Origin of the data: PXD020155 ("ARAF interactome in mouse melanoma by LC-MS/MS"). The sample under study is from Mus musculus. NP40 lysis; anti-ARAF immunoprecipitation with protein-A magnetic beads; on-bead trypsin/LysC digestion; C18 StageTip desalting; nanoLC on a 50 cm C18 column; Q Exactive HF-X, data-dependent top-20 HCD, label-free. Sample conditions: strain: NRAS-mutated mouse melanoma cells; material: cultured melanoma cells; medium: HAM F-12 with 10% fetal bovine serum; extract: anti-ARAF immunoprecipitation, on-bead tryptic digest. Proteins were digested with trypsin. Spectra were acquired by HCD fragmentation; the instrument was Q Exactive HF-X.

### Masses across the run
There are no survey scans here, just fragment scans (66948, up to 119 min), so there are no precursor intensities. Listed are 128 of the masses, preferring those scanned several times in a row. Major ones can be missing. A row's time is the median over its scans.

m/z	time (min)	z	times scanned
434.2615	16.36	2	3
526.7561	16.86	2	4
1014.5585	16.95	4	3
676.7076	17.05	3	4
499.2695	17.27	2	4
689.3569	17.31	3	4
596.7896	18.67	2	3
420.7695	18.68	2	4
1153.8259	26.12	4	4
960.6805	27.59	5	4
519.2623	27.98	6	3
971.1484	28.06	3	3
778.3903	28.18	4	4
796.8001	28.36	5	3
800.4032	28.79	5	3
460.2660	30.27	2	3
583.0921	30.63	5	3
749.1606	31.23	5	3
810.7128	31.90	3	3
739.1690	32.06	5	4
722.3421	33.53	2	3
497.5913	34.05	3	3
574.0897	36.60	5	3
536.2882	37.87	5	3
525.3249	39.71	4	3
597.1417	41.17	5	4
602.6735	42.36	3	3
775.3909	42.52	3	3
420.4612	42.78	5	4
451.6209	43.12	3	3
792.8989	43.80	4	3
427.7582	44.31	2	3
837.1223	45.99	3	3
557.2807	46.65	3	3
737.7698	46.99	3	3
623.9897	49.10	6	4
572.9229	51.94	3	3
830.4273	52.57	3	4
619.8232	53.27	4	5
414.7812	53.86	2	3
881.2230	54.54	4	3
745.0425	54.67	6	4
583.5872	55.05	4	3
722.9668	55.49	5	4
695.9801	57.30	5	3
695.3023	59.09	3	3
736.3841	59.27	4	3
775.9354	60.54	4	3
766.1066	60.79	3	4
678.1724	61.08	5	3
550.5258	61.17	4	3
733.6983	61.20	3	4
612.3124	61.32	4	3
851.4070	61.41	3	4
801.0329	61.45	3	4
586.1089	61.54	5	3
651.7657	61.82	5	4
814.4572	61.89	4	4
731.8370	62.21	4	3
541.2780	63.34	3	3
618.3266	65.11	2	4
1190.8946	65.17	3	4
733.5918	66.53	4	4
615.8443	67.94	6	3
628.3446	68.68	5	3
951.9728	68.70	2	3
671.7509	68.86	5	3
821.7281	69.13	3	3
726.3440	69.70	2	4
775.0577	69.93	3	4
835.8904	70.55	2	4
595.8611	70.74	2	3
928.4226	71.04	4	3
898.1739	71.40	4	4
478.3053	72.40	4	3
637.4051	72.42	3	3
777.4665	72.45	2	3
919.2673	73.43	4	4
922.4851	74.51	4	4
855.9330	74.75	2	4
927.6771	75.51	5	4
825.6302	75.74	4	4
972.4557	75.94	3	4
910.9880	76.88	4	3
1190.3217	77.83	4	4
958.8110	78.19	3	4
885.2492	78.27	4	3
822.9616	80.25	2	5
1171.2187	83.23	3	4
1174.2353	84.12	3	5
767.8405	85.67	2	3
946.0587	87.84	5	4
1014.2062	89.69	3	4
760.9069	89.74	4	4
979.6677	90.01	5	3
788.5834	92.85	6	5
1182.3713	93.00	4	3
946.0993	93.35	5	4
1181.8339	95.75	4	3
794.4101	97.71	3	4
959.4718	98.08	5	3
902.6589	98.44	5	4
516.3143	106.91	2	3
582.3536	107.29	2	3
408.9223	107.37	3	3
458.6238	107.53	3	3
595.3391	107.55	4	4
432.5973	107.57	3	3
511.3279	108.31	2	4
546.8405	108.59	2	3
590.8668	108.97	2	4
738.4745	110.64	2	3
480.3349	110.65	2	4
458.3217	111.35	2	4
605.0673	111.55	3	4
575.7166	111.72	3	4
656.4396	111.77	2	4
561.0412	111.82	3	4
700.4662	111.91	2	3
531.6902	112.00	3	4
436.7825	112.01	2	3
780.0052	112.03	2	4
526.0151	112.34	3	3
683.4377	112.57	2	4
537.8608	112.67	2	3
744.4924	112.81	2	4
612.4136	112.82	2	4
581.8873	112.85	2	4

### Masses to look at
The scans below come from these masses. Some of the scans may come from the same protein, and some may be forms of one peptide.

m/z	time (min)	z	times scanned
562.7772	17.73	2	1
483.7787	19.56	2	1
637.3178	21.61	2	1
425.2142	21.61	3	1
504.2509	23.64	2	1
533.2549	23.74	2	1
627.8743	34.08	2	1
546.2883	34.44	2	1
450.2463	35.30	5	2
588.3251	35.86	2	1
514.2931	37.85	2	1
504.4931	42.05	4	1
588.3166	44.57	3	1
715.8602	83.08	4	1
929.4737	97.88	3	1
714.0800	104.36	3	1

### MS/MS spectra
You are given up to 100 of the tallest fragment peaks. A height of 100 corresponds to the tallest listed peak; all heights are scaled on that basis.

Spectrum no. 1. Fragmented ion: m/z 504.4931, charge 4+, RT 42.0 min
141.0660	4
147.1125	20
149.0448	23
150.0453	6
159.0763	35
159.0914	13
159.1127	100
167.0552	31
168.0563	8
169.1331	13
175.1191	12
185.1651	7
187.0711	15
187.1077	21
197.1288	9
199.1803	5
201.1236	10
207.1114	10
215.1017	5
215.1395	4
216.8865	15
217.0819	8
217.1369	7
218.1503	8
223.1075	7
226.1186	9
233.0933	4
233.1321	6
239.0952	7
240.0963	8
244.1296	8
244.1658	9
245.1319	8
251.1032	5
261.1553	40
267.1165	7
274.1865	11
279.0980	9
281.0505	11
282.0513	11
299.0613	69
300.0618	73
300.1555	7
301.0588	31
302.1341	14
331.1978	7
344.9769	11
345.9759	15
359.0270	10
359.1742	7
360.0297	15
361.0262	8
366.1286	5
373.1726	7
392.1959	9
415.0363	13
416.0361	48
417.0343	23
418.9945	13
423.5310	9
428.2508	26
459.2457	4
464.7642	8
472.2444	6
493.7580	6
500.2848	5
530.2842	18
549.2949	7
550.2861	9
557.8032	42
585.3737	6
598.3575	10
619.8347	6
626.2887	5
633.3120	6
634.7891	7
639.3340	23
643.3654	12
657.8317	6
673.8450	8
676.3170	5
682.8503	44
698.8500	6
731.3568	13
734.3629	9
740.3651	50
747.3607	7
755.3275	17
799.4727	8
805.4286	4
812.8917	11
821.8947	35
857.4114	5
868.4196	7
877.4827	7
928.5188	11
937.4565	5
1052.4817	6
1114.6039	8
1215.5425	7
Best hit: SVDAYDSYWESRKPPSK, secure, 99%
Protein: Spermatogenesis-associated protein 2 (Spata2, Q8K004)
Annotated peaks: a2 (159.1127); y12²⁺ (740.3651); y11²⁺ (682.8503); y9²⁺ (557.8032); y13²⁺ (821.8947); y4 (428.2508); y10²⁺ (639.3340); b2 (187.1077); y1 (147.1125); b3 (302.1341); y12-H2O²⁺ (731.3568); immonium W (159.0914); y13-H2O²⁺ (812.8917); y8 (928.5188); y11-H2O²⁺ (673.8450); y9 (1114.6039); y7 (799.4727); y8²⁺ (464.7642); b4 (373.1726); y9-NH3²⁺ (549.2949); y3 (331.1978); YDS internal (366.1286); y14²⁺ (857.4114)

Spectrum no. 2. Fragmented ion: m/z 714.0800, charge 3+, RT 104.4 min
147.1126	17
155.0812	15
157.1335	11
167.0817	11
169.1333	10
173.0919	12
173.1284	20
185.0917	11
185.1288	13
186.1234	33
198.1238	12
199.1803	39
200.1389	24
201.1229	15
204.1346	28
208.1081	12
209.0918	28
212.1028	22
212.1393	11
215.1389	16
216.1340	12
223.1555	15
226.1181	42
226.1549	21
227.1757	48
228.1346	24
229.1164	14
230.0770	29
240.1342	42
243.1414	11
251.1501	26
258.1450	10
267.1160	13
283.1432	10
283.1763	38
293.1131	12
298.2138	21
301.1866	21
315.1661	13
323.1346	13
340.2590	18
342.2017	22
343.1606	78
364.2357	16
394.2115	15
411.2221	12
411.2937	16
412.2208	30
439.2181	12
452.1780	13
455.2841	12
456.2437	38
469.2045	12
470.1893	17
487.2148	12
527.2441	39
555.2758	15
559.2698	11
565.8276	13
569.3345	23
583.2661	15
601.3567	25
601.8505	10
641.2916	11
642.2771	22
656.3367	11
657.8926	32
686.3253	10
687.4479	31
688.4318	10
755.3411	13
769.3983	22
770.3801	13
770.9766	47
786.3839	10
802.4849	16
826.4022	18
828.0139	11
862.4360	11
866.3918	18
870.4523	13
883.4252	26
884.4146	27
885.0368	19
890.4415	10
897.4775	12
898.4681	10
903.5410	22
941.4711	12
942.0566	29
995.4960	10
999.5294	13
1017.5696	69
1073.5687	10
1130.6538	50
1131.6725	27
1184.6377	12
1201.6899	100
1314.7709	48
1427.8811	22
Best hit: GSINDIILIALNTDLRTIGK, secure, 99%
Protein: Tudor domain-containing protein 3 (Tdrd3, Q91W18)
Annotated peaks: y11 (1201.6899); IND internal (343.1606); y9 (1017.5696); y10 (1130.6538); y12 (1314.7709); y14²⁺ (770.9766); b3-H2O (240.1342); INDI internal (456.2437); y2-H2O (186.1234); y12²⁺ (657.8926); y6 (687.4479); y17²⁺ (942.0566); y2 (204.1346); y11²⁺ (601.3567); y8 (903.5410); DII internal (342.2017); y13 (1427.8811); LIA internal (298.2138); y16²⁺ (885.0368); IIL internal (340.2590); y1 (147.1126); b5-NH3 (470.1893); y7 (802.4849); ILIA internal (411.2937); y4-NH3²⁺ (201.1229); b6-NH3 (583.2661); y10²⁺ (565.8276); SIN internal (315.1661); DIIL internal (455.2841); b5 (487.2148); b5-H2O (469.2045); b3 (258.1450)

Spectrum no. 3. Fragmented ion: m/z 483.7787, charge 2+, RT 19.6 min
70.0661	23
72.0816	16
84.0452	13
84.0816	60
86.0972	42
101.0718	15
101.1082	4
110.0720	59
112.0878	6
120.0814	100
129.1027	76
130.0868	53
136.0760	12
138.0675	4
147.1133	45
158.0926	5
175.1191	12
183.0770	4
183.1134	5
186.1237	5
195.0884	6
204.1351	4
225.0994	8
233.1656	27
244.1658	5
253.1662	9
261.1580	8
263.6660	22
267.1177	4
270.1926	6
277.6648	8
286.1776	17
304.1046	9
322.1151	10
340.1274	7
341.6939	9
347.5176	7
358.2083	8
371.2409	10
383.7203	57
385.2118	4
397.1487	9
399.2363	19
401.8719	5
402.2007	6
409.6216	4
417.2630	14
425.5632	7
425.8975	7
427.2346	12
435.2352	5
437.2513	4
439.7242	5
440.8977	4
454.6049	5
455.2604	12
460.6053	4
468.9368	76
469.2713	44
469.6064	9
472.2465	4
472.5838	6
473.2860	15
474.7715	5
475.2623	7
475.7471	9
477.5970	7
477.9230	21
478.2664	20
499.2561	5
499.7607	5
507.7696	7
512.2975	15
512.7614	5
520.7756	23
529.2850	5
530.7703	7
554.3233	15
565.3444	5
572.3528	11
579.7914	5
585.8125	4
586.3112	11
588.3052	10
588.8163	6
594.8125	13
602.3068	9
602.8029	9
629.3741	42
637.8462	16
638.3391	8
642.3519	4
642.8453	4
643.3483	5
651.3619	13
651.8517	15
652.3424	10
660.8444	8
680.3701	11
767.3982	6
Best hit: QRLNPPGGK, secure, 99%
Protein: Jupiter microtubule associated homolog 2 (Jpt2, Q6PGH2)
Annotated peaks: y1-H2O (129.1027); immonium K-NH3 (84.0816); y1-NH3 (130.0868); y1 (147.1133); immonium L/I (86.0972); immonium P (70.0661); a1 (101.0718); b4 (512.2975); immonium Q-NH3 (84.0452); y5 (455.2604); y7²⁺ (341.6939); y3 (261.1580); y4 (358.2083); parent-NH3²⁺ (475.2623); immonium R-NH3 (112.0878); parent-H2O²⁺ (474.7715); y2-H2O (186.1237); y2 (204.1351); immonium K (101.1082)
Probable co-eluting peptide: DSHGVAQVR, 2+, precursor 484.75. Ions: y1 (175.1191); b3 (340.1274); b4 (397.1487); y4 (473.2860); y5 (572.3528); y6 (629.3741)

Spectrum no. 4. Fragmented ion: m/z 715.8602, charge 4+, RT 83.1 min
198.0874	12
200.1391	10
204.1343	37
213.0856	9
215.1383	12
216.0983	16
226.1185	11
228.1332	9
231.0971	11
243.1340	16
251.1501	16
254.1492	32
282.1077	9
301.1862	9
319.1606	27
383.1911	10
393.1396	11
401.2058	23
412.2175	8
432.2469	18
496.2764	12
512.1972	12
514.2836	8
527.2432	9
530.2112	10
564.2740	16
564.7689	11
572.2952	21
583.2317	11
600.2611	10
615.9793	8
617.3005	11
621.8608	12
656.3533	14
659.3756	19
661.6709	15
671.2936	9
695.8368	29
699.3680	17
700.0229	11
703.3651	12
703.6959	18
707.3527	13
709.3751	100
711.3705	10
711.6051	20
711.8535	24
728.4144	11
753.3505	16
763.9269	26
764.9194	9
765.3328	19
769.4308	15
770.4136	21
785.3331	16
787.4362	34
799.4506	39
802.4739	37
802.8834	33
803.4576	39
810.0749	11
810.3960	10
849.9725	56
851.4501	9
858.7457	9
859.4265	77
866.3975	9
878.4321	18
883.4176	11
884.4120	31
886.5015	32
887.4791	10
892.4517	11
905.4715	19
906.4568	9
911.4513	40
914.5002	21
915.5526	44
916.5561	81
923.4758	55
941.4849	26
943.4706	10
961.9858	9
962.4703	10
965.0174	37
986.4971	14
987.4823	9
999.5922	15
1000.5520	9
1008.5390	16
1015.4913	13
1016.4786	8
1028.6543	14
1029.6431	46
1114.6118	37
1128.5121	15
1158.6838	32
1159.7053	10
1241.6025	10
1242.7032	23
Best hit: not identified
Seems to contain ions of: QSTETAANVKDLVQNLLDGK, 3+, precursor 715.38. Ions: y2 (204.1343); b2 (216.0983); y3 (319.1606); y4 (432.2469); y6 (659.3756); y7 (787.4362); y8 (886.5015); y10 (1114.6118); y11 (1242.7032)

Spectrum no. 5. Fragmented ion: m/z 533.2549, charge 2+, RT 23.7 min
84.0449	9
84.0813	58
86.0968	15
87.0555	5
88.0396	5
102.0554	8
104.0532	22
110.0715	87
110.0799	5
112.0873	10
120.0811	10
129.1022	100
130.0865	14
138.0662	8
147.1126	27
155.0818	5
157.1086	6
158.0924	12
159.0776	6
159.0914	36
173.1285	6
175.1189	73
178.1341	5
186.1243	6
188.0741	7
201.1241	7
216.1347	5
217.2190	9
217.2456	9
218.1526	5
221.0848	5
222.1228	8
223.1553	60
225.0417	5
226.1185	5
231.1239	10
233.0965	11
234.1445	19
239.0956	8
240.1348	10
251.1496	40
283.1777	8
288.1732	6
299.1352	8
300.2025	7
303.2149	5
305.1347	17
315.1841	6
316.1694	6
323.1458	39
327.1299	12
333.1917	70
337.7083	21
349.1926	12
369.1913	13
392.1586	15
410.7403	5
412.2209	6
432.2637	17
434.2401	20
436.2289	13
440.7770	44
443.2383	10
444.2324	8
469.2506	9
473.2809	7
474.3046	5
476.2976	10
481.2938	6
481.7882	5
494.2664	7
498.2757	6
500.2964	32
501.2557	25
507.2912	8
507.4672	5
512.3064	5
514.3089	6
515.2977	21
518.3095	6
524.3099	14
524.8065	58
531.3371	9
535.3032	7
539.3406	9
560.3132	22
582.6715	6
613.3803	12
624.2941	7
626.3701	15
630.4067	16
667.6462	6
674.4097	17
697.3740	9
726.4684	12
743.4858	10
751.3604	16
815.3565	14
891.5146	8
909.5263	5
Best hit: HITEM[Oxidation]GFSK, probable, 90%
Protein: Tudor domain-containing protein 3 (Tdrd3, Q91W18)
Annotated peaks: y1-H2O (129.1022); immonium H (110.0715); a2 (223.1553); immonium K-NH3 (84.0813); b2 (251.1496); y1 (147.1126); parent-CH4SO²⁺ (501.2557); immonium M (104.0532); y2 (234.1445); y7-CH4SO (751.3604); immonium L/I (86.0968); y7 (815.3565); y1-NH3 (130.0865); immonium F (120.0811); immonium E-H2O (84.0449); immonium E (102.0554); y2-H2O (216.1347)
Probable co-eluting peptide: NAHLVSLRR, 2+, precursor 533.32. Ions: y1 (175.1189); b3 (323.1458); b4 (436.2289); y4 (531.3371); y5 (630.4067); y6 (743.4858); b8 (891.5146)

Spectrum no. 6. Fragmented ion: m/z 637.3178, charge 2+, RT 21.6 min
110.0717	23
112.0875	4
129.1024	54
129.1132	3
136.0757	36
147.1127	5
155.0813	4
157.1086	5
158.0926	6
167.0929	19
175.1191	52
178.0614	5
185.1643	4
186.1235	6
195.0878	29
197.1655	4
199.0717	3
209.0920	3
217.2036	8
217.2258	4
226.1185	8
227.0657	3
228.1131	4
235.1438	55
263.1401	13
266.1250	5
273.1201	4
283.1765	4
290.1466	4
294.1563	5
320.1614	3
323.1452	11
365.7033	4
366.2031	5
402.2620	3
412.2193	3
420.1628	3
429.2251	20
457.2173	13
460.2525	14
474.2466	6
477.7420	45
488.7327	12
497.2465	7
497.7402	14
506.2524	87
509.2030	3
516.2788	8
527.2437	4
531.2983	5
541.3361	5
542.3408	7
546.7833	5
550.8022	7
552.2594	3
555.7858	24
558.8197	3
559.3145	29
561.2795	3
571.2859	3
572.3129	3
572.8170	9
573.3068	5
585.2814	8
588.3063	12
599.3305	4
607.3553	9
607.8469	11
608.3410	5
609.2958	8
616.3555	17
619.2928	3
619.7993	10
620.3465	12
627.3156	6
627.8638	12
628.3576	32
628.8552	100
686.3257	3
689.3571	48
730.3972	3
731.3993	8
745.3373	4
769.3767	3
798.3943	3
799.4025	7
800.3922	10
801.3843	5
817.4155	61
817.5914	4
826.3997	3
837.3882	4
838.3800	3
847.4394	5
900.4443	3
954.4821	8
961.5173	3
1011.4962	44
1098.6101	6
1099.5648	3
Best hit: YVGHQTQGLDR, secure, 99%
Protein: Spermatogenesis-associated protein 2 (Spata2, Q8K004)
Annotated peaks: y9²⁺ (506.2524); y7 (817.4155); a2 (235.1438); y1 (175.1191); y6 (689.3571); y8²⁺ (477.7420); y9 (1011.4962); immonium Y (136.0757); GH internal (195.0878); y10²⁺ (555.7858); immonium H (110.0717); a4 (429.2251); GH-CO internal (167.0929); y9-NH3²⁺ (497.7402); y4 (460.2525); b2 (263.1401); b4 (457.2173); y5 (588.3063); GHQ internal (323.1452); y7-NH3 (800.3922); b5 (585.2814); y8 (954.4821); y7-H2O (799.4025); y9-H2O²⁺ (497.2465); y1-NH3 (158.0926); VGH internal (294.1563); HQ internal (266.1250); y10-H2O²⁺ (546.7833); y1-H2O (157.1086); y2 (290.1466); immonium R-NH3 (112.0875); y2-NH3 (273.1201); b6 (686.3257); immonium R (129.1132); y5-NH3 (571.2859); b3 (320.1614)

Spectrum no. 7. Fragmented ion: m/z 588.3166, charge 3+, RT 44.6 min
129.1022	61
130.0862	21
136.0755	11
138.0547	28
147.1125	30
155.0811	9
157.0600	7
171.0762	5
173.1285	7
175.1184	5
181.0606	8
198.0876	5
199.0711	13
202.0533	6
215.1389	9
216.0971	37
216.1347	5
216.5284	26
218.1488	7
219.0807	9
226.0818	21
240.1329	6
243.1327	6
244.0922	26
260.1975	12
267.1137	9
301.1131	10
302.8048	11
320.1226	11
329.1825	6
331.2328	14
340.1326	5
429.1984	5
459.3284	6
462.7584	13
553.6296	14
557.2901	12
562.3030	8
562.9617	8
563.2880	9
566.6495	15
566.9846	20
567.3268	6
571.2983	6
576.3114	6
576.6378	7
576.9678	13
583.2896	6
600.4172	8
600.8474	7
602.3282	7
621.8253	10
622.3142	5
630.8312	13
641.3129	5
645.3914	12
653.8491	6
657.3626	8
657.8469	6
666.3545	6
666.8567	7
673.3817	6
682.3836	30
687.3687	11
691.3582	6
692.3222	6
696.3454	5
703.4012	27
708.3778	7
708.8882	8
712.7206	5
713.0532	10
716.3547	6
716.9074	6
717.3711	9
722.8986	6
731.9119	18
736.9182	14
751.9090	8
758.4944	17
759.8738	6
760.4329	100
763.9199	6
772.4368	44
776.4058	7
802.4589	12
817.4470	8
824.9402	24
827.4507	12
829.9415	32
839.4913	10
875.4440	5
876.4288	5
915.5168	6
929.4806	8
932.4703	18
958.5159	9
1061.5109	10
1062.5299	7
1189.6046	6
Best hit: NEGVYRELVDEKALK, secure, 99%
Protein: Tudor domain-containing protein 3 (Tdrd3, Q91W18)
Annotated peaks: y13²⁺ (760.4329); y1-H2O (129.1022); a2 (216.0971); y11²⁺ (682.3836); y1 (147.1125); y6 (703.4012); b2 (244.0922); y14²⁺ (824.9402); b2-H2O (226.0818); y1-NH3 (130.0862); y12²⁺ (731.9119); y3 (331.2328); y7 (802.4589); y2 (260.1975); immonium Y (136.0755); b3 (301.1131); y13-NH3²⁺ (751.9090); y10²⁺ (600.8474); y12-H2O²⁺ (722.8986); y4 (459.3284); y11-H2O²⁺ (673.3817); EKA internal (329.1825)

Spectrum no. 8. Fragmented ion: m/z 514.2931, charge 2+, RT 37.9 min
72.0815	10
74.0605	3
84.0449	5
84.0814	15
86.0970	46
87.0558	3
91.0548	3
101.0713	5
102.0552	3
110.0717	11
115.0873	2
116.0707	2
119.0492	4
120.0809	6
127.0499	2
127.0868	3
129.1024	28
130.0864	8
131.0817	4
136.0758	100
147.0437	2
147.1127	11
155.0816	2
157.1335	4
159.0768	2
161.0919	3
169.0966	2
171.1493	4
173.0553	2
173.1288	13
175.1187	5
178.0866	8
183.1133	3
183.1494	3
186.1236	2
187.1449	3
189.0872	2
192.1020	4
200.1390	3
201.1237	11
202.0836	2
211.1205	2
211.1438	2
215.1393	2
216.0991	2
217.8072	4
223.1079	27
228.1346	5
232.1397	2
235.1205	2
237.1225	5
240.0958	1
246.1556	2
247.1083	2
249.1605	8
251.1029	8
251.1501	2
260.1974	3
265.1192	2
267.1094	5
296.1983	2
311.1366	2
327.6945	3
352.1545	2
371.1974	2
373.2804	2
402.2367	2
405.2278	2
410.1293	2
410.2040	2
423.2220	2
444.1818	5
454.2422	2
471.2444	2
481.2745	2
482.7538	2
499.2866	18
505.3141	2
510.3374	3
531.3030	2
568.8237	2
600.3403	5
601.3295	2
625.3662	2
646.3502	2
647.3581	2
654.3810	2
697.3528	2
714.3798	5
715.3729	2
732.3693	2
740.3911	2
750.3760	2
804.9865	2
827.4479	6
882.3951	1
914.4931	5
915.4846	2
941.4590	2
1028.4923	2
Best hit: ISLNTPPGTK, secure, 99%
Protein: Tudor domain-containing protein 3 (Tdrd3, Q91W18)
Annotated peaks: immonium L/I (86.0970); y1-H2O (129.1024); y5 (499.2866); immonium K-NH3 (84.0814); a2 (173.1288); b2 (201.1237); y1 (147.1127); y1-NH3 (130.0864); y9 (914.4931); y6 (600.3403); y7 (714.3798); b2-H2O (183.1133); immonium T (74.0605); immonium N (87.0558); y4 (402.2367); b3-H2O (296.1983); y8-H2O²⁺ (405.2278); NTPP internal (410.2040); y7-NH3 (697.3528); y5-H2O (481.2745)
Probable co-eluting peptide: YSYTSNSDDHLLK, 3+, precursor 514.91. Ions: b2 (251.1029); y2 (260.1974); y3 (373.2804); y4 (510.3374); y5 (625.3662); y6 (740.3911)

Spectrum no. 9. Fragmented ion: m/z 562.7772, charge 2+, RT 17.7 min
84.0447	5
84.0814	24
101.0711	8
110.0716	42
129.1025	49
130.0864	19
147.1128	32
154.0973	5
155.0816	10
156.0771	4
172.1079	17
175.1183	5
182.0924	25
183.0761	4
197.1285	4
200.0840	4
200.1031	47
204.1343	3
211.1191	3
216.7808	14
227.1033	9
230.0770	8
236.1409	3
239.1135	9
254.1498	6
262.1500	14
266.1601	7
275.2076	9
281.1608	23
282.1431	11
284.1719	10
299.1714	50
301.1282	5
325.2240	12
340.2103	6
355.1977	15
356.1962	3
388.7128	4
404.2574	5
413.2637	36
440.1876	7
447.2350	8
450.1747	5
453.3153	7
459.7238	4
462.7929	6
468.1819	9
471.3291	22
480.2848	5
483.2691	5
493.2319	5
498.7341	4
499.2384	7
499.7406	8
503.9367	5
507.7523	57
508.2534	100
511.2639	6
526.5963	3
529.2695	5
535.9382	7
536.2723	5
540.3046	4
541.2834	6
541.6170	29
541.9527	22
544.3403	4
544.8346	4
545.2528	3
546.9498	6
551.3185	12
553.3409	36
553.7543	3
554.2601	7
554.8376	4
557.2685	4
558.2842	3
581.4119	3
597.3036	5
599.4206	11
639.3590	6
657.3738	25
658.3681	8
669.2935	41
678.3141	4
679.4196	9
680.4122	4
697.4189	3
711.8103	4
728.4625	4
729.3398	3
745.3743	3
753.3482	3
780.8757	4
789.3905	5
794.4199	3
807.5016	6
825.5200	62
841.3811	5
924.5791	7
Best hit: NDTHPIYHK, probable, 90%
Protein: Spermatogenesis-associated protein 2 (Spata2, Q8K004)
Annotated peaks: y1-H2O (129.1025); immonium H (110.0716); y1 (147.1128); y5 (657.3738); immonium K-NH3 (84.0814); y1-NH3 (130.0864); y2 (284.1719); b4 (468.1819); b2 (230.0770); y3 (447.2350); parent-NH3²⁺ (554.2601); y2-H2O (266.1601); a4 (440.1876); b4-H2O (450.1747); b7 (841.3811); b6 (678.3141); y6 (794.4199)
Probable co-eluting peptide: QAVPEKPVKK, 2+, precursor 562.35. Ions: b2 (200.1031); y2 (275.2076); b3 (299.1714); y4 (471.3291); y5 (599.4206); y6 (728.4625); y7 (825.5200)

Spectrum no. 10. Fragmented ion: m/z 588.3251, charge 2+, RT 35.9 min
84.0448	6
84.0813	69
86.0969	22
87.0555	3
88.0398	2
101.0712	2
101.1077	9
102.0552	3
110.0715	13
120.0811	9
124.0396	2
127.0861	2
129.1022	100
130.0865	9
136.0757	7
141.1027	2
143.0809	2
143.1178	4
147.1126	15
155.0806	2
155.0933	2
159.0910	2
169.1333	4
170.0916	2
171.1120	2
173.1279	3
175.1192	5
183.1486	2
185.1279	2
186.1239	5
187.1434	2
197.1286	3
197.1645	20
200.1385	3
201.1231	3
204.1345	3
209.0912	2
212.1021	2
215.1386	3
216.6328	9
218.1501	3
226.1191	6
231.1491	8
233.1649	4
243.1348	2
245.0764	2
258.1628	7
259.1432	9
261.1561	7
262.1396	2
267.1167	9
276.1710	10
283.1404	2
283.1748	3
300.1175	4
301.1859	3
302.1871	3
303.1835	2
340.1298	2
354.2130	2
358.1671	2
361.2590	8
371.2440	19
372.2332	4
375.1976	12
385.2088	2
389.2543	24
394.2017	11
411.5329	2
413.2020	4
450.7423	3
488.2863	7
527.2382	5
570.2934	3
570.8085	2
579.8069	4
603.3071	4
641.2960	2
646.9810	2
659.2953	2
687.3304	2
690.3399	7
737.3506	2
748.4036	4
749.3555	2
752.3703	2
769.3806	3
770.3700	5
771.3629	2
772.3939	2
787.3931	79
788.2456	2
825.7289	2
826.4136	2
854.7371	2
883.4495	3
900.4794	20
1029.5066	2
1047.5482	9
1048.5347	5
Best hit: KFLPSDINGGK, secure, 99%
Protein: Tudor domain-containing protein 3 (Tdrd3, Q91W18)
Annotated peaks: y1-H2O (129.1022); y8 (787.3931); immonium K-NH3 (84.0813); b3 (389.2543); immonium L/I (86.0969); y9 (900.4794); b3-H2O (371.2440); y1 (147.1126); y4 (375.1976); y8²⁺ (394.2017); b2 (276.1710); y10 (1047.5482); a1 (101.1077); b2-NH3 (259.1432); immonium F (120.0811); y1-NH3 (130.0865); a3 (361.2590); y5 (488.2863); y3 (261.1561); b2-H2O (258.1628); y7 (690.3399); y8-NH3 (770.3700); y2-H2O (186.1239); y6 (603.3071); parent-NH3²⁺ (579.8069); LPSD internal (413.2020); PSD internal (300.1175); y9-NH3 (883.4495); y2 (204.1345); immonium N (87.0555); y8-H2O (769.3806); y9²⁺ (450.7423); immonium D (88.0398)

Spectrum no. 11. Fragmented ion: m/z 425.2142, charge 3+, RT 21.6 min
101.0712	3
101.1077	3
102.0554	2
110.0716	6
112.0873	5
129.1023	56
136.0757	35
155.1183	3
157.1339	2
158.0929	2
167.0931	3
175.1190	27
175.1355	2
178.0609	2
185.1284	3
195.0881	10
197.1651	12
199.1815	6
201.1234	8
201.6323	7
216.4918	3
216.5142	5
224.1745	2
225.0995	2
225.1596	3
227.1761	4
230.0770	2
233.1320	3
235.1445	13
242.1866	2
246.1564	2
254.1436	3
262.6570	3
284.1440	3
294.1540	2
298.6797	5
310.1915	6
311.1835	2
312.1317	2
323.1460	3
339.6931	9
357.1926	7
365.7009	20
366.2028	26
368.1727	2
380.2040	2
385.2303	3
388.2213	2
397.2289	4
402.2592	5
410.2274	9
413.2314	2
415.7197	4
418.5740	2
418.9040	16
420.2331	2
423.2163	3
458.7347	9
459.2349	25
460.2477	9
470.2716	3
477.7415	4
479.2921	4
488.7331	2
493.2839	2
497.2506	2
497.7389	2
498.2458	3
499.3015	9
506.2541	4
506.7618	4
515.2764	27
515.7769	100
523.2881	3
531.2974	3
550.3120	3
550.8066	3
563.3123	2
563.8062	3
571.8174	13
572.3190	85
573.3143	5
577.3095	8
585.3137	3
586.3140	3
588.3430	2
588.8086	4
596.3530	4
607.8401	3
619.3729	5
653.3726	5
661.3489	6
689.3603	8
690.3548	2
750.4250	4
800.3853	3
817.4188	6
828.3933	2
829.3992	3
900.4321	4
The same neutral mass as scan 6, at another charge and at about the same time. Shared peaks include that scan's y1, y4, y6, y7, y8²⁺ and y9²⁺.
Best hit: YVGHQTQGLDR, secure, 99%
Protein: Spermatogenesis-associated protein 2 (Spata2, Q8K004)
Annotated peaks: immonium Y (136.0757); y1 (175.1190); a2 (235.1445); y4 (460.2477); y6 (689.3603); y7 (817.4188); immonium H (110.0716); immonium R-NH3 (112.0873); y9²⁺ (506.2541); y8²⁺ (477.7415); y7-NH3 (800.3853); immonium Q (101.0712); y9-H2O²⁺ (497.2506); y9-NH3²⁺ (497.7389); y1-NH3 (158.0929)

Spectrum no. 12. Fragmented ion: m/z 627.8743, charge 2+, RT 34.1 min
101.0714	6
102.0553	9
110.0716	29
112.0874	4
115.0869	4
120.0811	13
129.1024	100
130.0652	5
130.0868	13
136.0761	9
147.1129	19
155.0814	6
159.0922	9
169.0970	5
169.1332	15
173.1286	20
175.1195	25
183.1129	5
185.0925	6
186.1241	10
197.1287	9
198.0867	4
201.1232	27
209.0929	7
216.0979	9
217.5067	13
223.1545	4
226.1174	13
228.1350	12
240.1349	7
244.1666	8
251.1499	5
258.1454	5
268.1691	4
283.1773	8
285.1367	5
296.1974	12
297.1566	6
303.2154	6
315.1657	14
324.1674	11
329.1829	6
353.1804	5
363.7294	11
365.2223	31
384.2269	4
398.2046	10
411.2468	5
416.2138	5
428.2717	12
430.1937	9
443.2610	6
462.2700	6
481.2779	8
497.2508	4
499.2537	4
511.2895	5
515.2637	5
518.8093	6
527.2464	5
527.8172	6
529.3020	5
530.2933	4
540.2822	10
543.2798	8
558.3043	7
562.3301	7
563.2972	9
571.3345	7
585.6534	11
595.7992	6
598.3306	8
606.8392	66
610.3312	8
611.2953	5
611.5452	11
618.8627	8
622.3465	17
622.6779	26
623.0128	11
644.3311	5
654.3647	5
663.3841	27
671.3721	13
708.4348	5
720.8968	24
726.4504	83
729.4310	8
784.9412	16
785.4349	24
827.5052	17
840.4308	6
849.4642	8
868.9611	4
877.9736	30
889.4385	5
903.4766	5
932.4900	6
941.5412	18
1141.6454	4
Against scan 8, this peptide measures about 227.16 Da heavier. Recurring here: that scan's b2 and y1. Shifted by that mass: scan 8's y5 to 726.4504 (y7 here), y6 to 827.5052 (y8 here), y7 to 941.5412 (y9 here).
Best hit: ISLNTPPGTKVK, secure, 99%
Protein: Tudor domain-containing protein 3 (Tdrd3, Q91W18)
Annotated peaks: y1-H2O (129.1024); y7 (726.4504); b2 (201.1232); a2 (173.1286); y1 (147.1129); y9 (941.5412); y8 (827.5052); SLN internal (315.1657); y1-NH3 (130.0868); b3-H2O (296.1974); y7²⁺ (363.7294); PPGTK internal (481.2779); y11²⁺ (571.3345); y11-H2O²⁺ (562.3301); y9-H2O²⁺ (462.2700); y10²⁺ (527.8172); LNT internal (329.1829); SLN-H2O internal (297.1566); y10-H2O²⁺ (518.8093); y7-H2O (708.4348); TPPG internal (353.1804); SLNT internal (416.2138); b2-H2O (183.1129); b5-H2O (511.2895); b5 (529.3020); PGTK internal (384.2269)

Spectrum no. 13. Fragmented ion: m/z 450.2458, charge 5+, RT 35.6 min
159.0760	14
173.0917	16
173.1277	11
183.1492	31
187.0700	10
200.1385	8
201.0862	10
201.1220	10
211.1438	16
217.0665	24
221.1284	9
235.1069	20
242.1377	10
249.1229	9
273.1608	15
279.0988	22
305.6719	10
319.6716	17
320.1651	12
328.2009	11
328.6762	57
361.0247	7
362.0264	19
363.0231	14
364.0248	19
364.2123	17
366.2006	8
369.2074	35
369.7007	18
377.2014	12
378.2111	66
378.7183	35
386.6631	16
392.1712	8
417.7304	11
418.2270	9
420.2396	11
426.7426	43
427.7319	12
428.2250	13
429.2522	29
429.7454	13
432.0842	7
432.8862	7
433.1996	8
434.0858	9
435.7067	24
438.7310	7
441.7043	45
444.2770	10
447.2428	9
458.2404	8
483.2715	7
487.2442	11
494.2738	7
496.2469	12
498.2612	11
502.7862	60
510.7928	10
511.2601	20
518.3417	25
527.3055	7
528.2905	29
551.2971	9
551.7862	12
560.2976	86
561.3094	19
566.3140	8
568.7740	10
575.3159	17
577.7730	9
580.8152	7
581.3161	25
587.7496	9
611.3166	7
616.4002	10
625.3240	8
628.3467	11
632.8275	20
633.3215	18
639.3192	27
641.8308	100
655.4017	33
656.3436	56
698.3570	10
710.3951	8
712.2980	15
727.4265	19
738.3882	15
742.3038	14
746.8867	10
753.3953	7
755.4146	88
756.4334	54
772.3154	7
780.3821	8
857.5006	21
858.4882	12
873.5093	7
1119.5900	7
Best hit: [Acetyl]-SKRNQVSYVRPAEPAFLSR, uncertain, 60%
Protein: Uncharacterized protein KIAA1143 homolog (Q8K039), if the peptide is right
Annotated peaks: b6 (755.4146); b6²⁺ (378.2111); b5²⁺ (328.6762); b5 (656.3436); b6-H2O²⁺ (369.2074); b4 (528.2905); b5-NH3 (639.3192); b4-NH3 (511.2601); b6-NH3²⁺ (369.7007); b5-H2O²⁺ (319.6716); b6-NH3 (738.3882); b5-NH3²⁺ (320.1651); y13³⁺ (498.2612); a5 (628.3467); y13²⁺ (746.8867); y9²⁺ (494.2738); KRNQ internal (527.3055)

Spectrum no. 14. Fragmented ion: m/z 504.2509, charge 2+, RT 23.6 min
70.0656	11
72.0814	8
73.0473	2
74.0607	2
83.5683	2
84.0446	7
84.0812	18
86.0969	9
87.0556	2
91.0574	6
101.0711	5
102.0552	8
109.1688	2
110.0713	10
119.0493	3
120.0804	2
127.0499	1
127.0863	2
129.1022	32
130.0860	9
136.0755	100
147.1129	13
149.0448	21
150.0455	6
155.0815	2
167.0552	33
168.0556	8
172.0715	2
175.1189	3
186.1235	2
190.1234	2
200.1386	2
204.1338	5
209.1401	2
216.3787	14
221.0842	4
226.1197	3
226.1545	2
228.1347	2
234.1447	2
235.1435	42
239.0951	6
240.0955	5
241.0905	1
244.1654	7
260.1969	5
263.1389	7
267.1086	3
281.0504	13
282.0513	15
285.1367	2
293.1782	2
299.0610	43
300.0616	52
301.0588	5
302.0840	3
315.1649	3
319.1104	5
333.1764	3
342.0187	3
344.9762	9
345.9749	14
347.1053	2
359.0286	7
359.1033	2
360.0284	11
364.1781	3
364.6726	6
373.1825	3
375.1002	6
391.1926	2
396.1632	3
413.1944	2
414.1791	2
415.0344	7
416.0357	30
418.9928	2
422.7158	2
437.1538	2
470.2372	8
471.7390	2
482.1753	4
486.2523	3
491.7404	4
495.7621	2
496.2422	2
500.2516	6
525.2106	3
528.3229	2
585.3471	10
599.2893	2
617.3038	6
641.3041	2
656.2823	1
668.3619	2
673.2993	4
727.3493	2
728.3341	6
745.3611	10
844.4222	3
Best hit: YVQFHEGK, secure, 99%
Protein: Spermatogenesis-associated protein 2 (Spata2, Q8K004)
Annotated peaks: immonium Y (136.0755); a2 (235.1435); y1-H2O (129.1022); immonium K-NH3 (84.0812); y1 (147.1129); immonium H (110.0713); y6 (745.3611); y1-NH3 (130.0860); immonium E (102.0552); immonium V (72.0814); y4 (470.2372); immonium E-H2O (84.0446); b2 (263.1389); y6-NH3²⁺ (364.6726); y6-NH3 (728.3341); y5 (617.3038); y2 (204.1338); immonium Q (101.0711); y3 (333.1764); y7 (844.4222); y3-H2O (315.1649); y6²⁺ (373.1825); y6-H2O²⁺ (364.1781); FHE-H2O internal (396.1632); QFH internal (413.1944); y6-H2O (727.3493); FHE internal (414.1791); b3 (391.1926); y2-H2O (186.1235); y7²⁺ (422.7158); y5-H2O (599.2893); immonium F (120.0804)

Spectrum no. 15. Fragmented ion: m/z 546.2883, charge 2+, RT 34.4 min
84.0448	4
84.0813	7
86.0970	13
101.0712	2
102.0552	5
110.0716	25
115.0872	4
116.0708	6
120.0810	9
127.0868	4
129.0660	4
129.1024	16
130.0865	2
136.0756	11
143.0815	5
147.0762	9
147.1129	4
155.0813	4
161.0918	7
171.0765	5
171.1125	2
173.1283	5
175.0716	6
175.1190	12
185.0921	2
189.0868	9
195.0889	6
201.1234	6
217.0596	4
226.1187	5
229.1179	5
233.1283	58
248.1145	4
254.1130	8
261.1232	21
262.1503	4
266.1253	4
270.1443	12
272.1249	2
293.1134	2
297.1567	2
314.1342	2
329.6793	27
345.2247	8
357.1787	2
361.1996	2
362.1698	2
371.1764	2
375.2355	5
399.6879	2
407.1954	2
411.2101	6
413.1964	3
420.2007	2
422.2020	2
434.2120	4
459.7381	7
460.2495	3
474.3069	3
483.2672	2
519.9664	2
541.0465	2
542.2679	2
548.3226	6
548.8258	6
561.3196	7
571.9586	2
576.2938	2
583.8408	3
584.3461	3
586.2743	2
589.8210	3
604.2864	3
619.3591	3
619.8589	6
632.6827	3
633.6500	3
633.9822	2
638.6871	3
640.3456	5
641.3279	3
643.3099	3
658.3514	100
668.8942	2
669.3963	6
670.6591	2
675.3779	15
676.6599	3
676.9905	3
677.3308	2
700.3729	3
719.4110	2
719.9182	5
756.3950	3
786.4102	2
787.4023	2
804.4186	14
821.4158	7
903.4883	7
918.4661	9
Best hit: STVENSVLSR, secure, 99%
Protein: Tudor domain-containing protein 3 (Tdrd3, Q91W18)
Annotated peaks: y6-NH3 (658.3514); y6-NH3²⁺ (329.6793); y6 (675.3779); y7 (804.4186); immonium L/I (86.0970); b3-H2O (270.1443); y1 (175.1190); b2 (189.0868); y8 (903.4883); a2 (161.0918); b2-H2O (171.0765); y3 (375.2355); immonium E (102.0552); y2 (262.1503); immonium E-H2O (84.0448); y4 (474.3069); y7-H2O (786.4102)
Probable co-eluting peptide: SSPYPTDVAR, 2+, precursor 546.77. Ions: b2 (175.0716); b3 (272.1249); y3 (345.2247); y4 (460.2495); y7 (821.4158); y8 (918.4661)

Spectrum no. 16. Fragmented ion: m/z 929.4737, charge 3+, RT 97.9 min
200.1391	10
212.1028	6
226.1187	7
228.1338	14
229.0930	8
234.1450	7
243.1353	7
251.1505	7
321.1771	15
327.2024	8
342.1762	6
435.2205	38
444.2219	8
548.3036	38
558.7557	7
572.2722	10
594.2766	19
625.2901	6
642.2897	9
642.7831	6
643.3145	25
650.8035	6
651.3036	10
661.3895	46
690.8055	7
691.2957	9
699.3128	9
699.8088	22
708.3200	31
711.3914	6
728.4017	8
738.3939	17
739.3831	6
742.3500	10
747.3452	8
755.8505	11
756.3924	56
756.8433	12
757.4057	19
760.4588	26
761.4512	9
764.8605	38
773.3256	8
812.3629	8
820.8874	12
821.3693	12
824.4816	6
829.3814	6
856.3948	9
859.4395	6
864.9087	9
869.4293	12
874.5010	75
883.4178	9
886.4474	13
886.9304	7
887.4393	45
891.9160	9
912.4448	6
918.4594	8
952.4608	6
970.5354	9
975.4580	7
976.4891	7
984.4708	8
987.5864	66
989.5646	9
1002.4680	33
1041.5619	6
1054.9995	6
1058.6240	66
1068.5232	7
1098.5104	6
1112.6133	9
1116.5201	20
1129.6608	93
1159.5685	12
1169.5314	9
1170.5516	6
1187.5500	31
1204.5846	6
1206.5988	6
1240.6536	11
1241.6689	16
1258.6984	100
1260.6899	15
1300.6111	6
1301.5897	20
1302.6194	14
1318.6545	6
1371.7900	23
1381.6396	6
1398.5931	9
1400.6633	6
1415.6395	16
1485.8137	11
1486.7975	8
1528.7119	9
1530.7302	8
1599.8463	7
Best hit: EASRQALMDNANNLEAALNVLLNSSK, secure, 99%
Protein: Tudor domain-containing protein 3 (Tdrd3, Q91W18)
Annotated peaks: y12 (1258.6984); y11 (1129.6608); y8 (874.5010); y9 (987.5864); y10 (1058.6240); b7 (756.3924); y6 (661.3895); b8 (887.4393); y4 (435.2205); y5 (548.3036); b14²⁺ (764.8605); b9 (1002.4680); b11 (1187.5500); b13²⁺ (708.3200); y7 (760.4588); b6 (643.3145); y13 (1371.7900); b13-NH3²⁺ (699.8088); b10 (1116.5201); b12 (1301.5897); b11²⁺ (594.2766); b7-H2O (738.3939); b13 (1415.6395); y12-NH3 (1241.6689); y3 (321.1771); NL internal (228.1338); b8-H2O (869.4293); y14 (1485.8137); b14-H2O²⁺ (755.8505); b12²⁺ (651.3036); NL-CO internal (200.1391); b5 (572.2722); b16-NH3²⁺ (856.3948); b12-H2O²⁺ (642.2897); b14 (1528.7119); b11-H2O (1169.5314); y11-NH3 (1112.6133); b16²⁺ (864.9087); b17-NH3²⁺ (891.9160); b13-NH3 (1398.5931); b13-H2O²⁺ (699.3128); a7 (728.4017); b9-H2O (984.4708); LNV internal (327.2024); b4 (444.2219); NN internal (229.0930); y2 (234.1450); LE internal (243.1353); b10²⁺ (558.7557); y15 (1599.8463); b15²⁺ (829.3814); b12-NH3²⁺ (642.7831); b10-H2O (1098.5104); b20-NH3²⁺ (1054.9995); NNL internal (342.1762); b7-NH3 (739.3831)

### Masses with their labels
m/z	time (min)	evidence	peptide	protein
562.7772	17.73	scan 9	NDTHPIYHK	Spata2
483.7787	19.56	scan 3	QRLNPPGGK	Jpt2
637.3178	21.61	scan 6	YVGHQTQGLDR	Spata2
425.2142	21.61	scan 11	YVGHQTQGLDR	Spata2
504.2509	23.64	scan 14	YVQFHEGK	Spata2
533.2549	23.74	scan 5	HITEM[Oxidation]GFSK	Tdrd3
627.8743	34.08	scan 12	ISLNTPPGTKVK	Tdrd3
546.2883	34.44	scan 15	STVENSVLSR	Tdrd3
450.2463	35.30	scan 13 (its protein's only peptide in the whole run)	[Acetyl]-SKRNQVSYVRPAEPAFLSR (uncertain)	Uncharacterized protein KIAA1143 homolog (Q8K039), if the peptide is right (rests on one peptide)
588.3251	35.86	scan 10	KFLPSDINGGK	Tdrd3
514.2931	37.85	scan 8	ISLNTPPGTK	Tdrd3
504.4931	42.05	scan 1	SVDAYDSYWESRKPPSK	Spata2
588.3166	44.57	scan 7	NEGVYRELVDEKALK	Tdrd3
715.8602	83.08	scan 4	unlabelled	-
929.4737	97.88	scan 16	EASRQALMDNANNLEAALNVLLNSSK	Tdrd3
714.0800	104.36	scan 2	GSINDIILIALNTDLRTIGK	Tdrd3

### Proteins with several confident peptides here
- Scans 1, 6, 9, 11 and 14: 4 peptides of Spermatogenesis-associated protein 2 (Spata2, Q8K004). These scans cover residues 13-20, 247-263, 356-364 and 427-437 of its 515 residues.
- Scans 2, 5, 7, 8, 10, 12, 15 and 16: 8 peptides of Tudor domain-containing protein 3 (Tdrd3, Q91W18). These scans cover residues 31-61, 117-128, 279-328 and 438-447 of its 743 residues.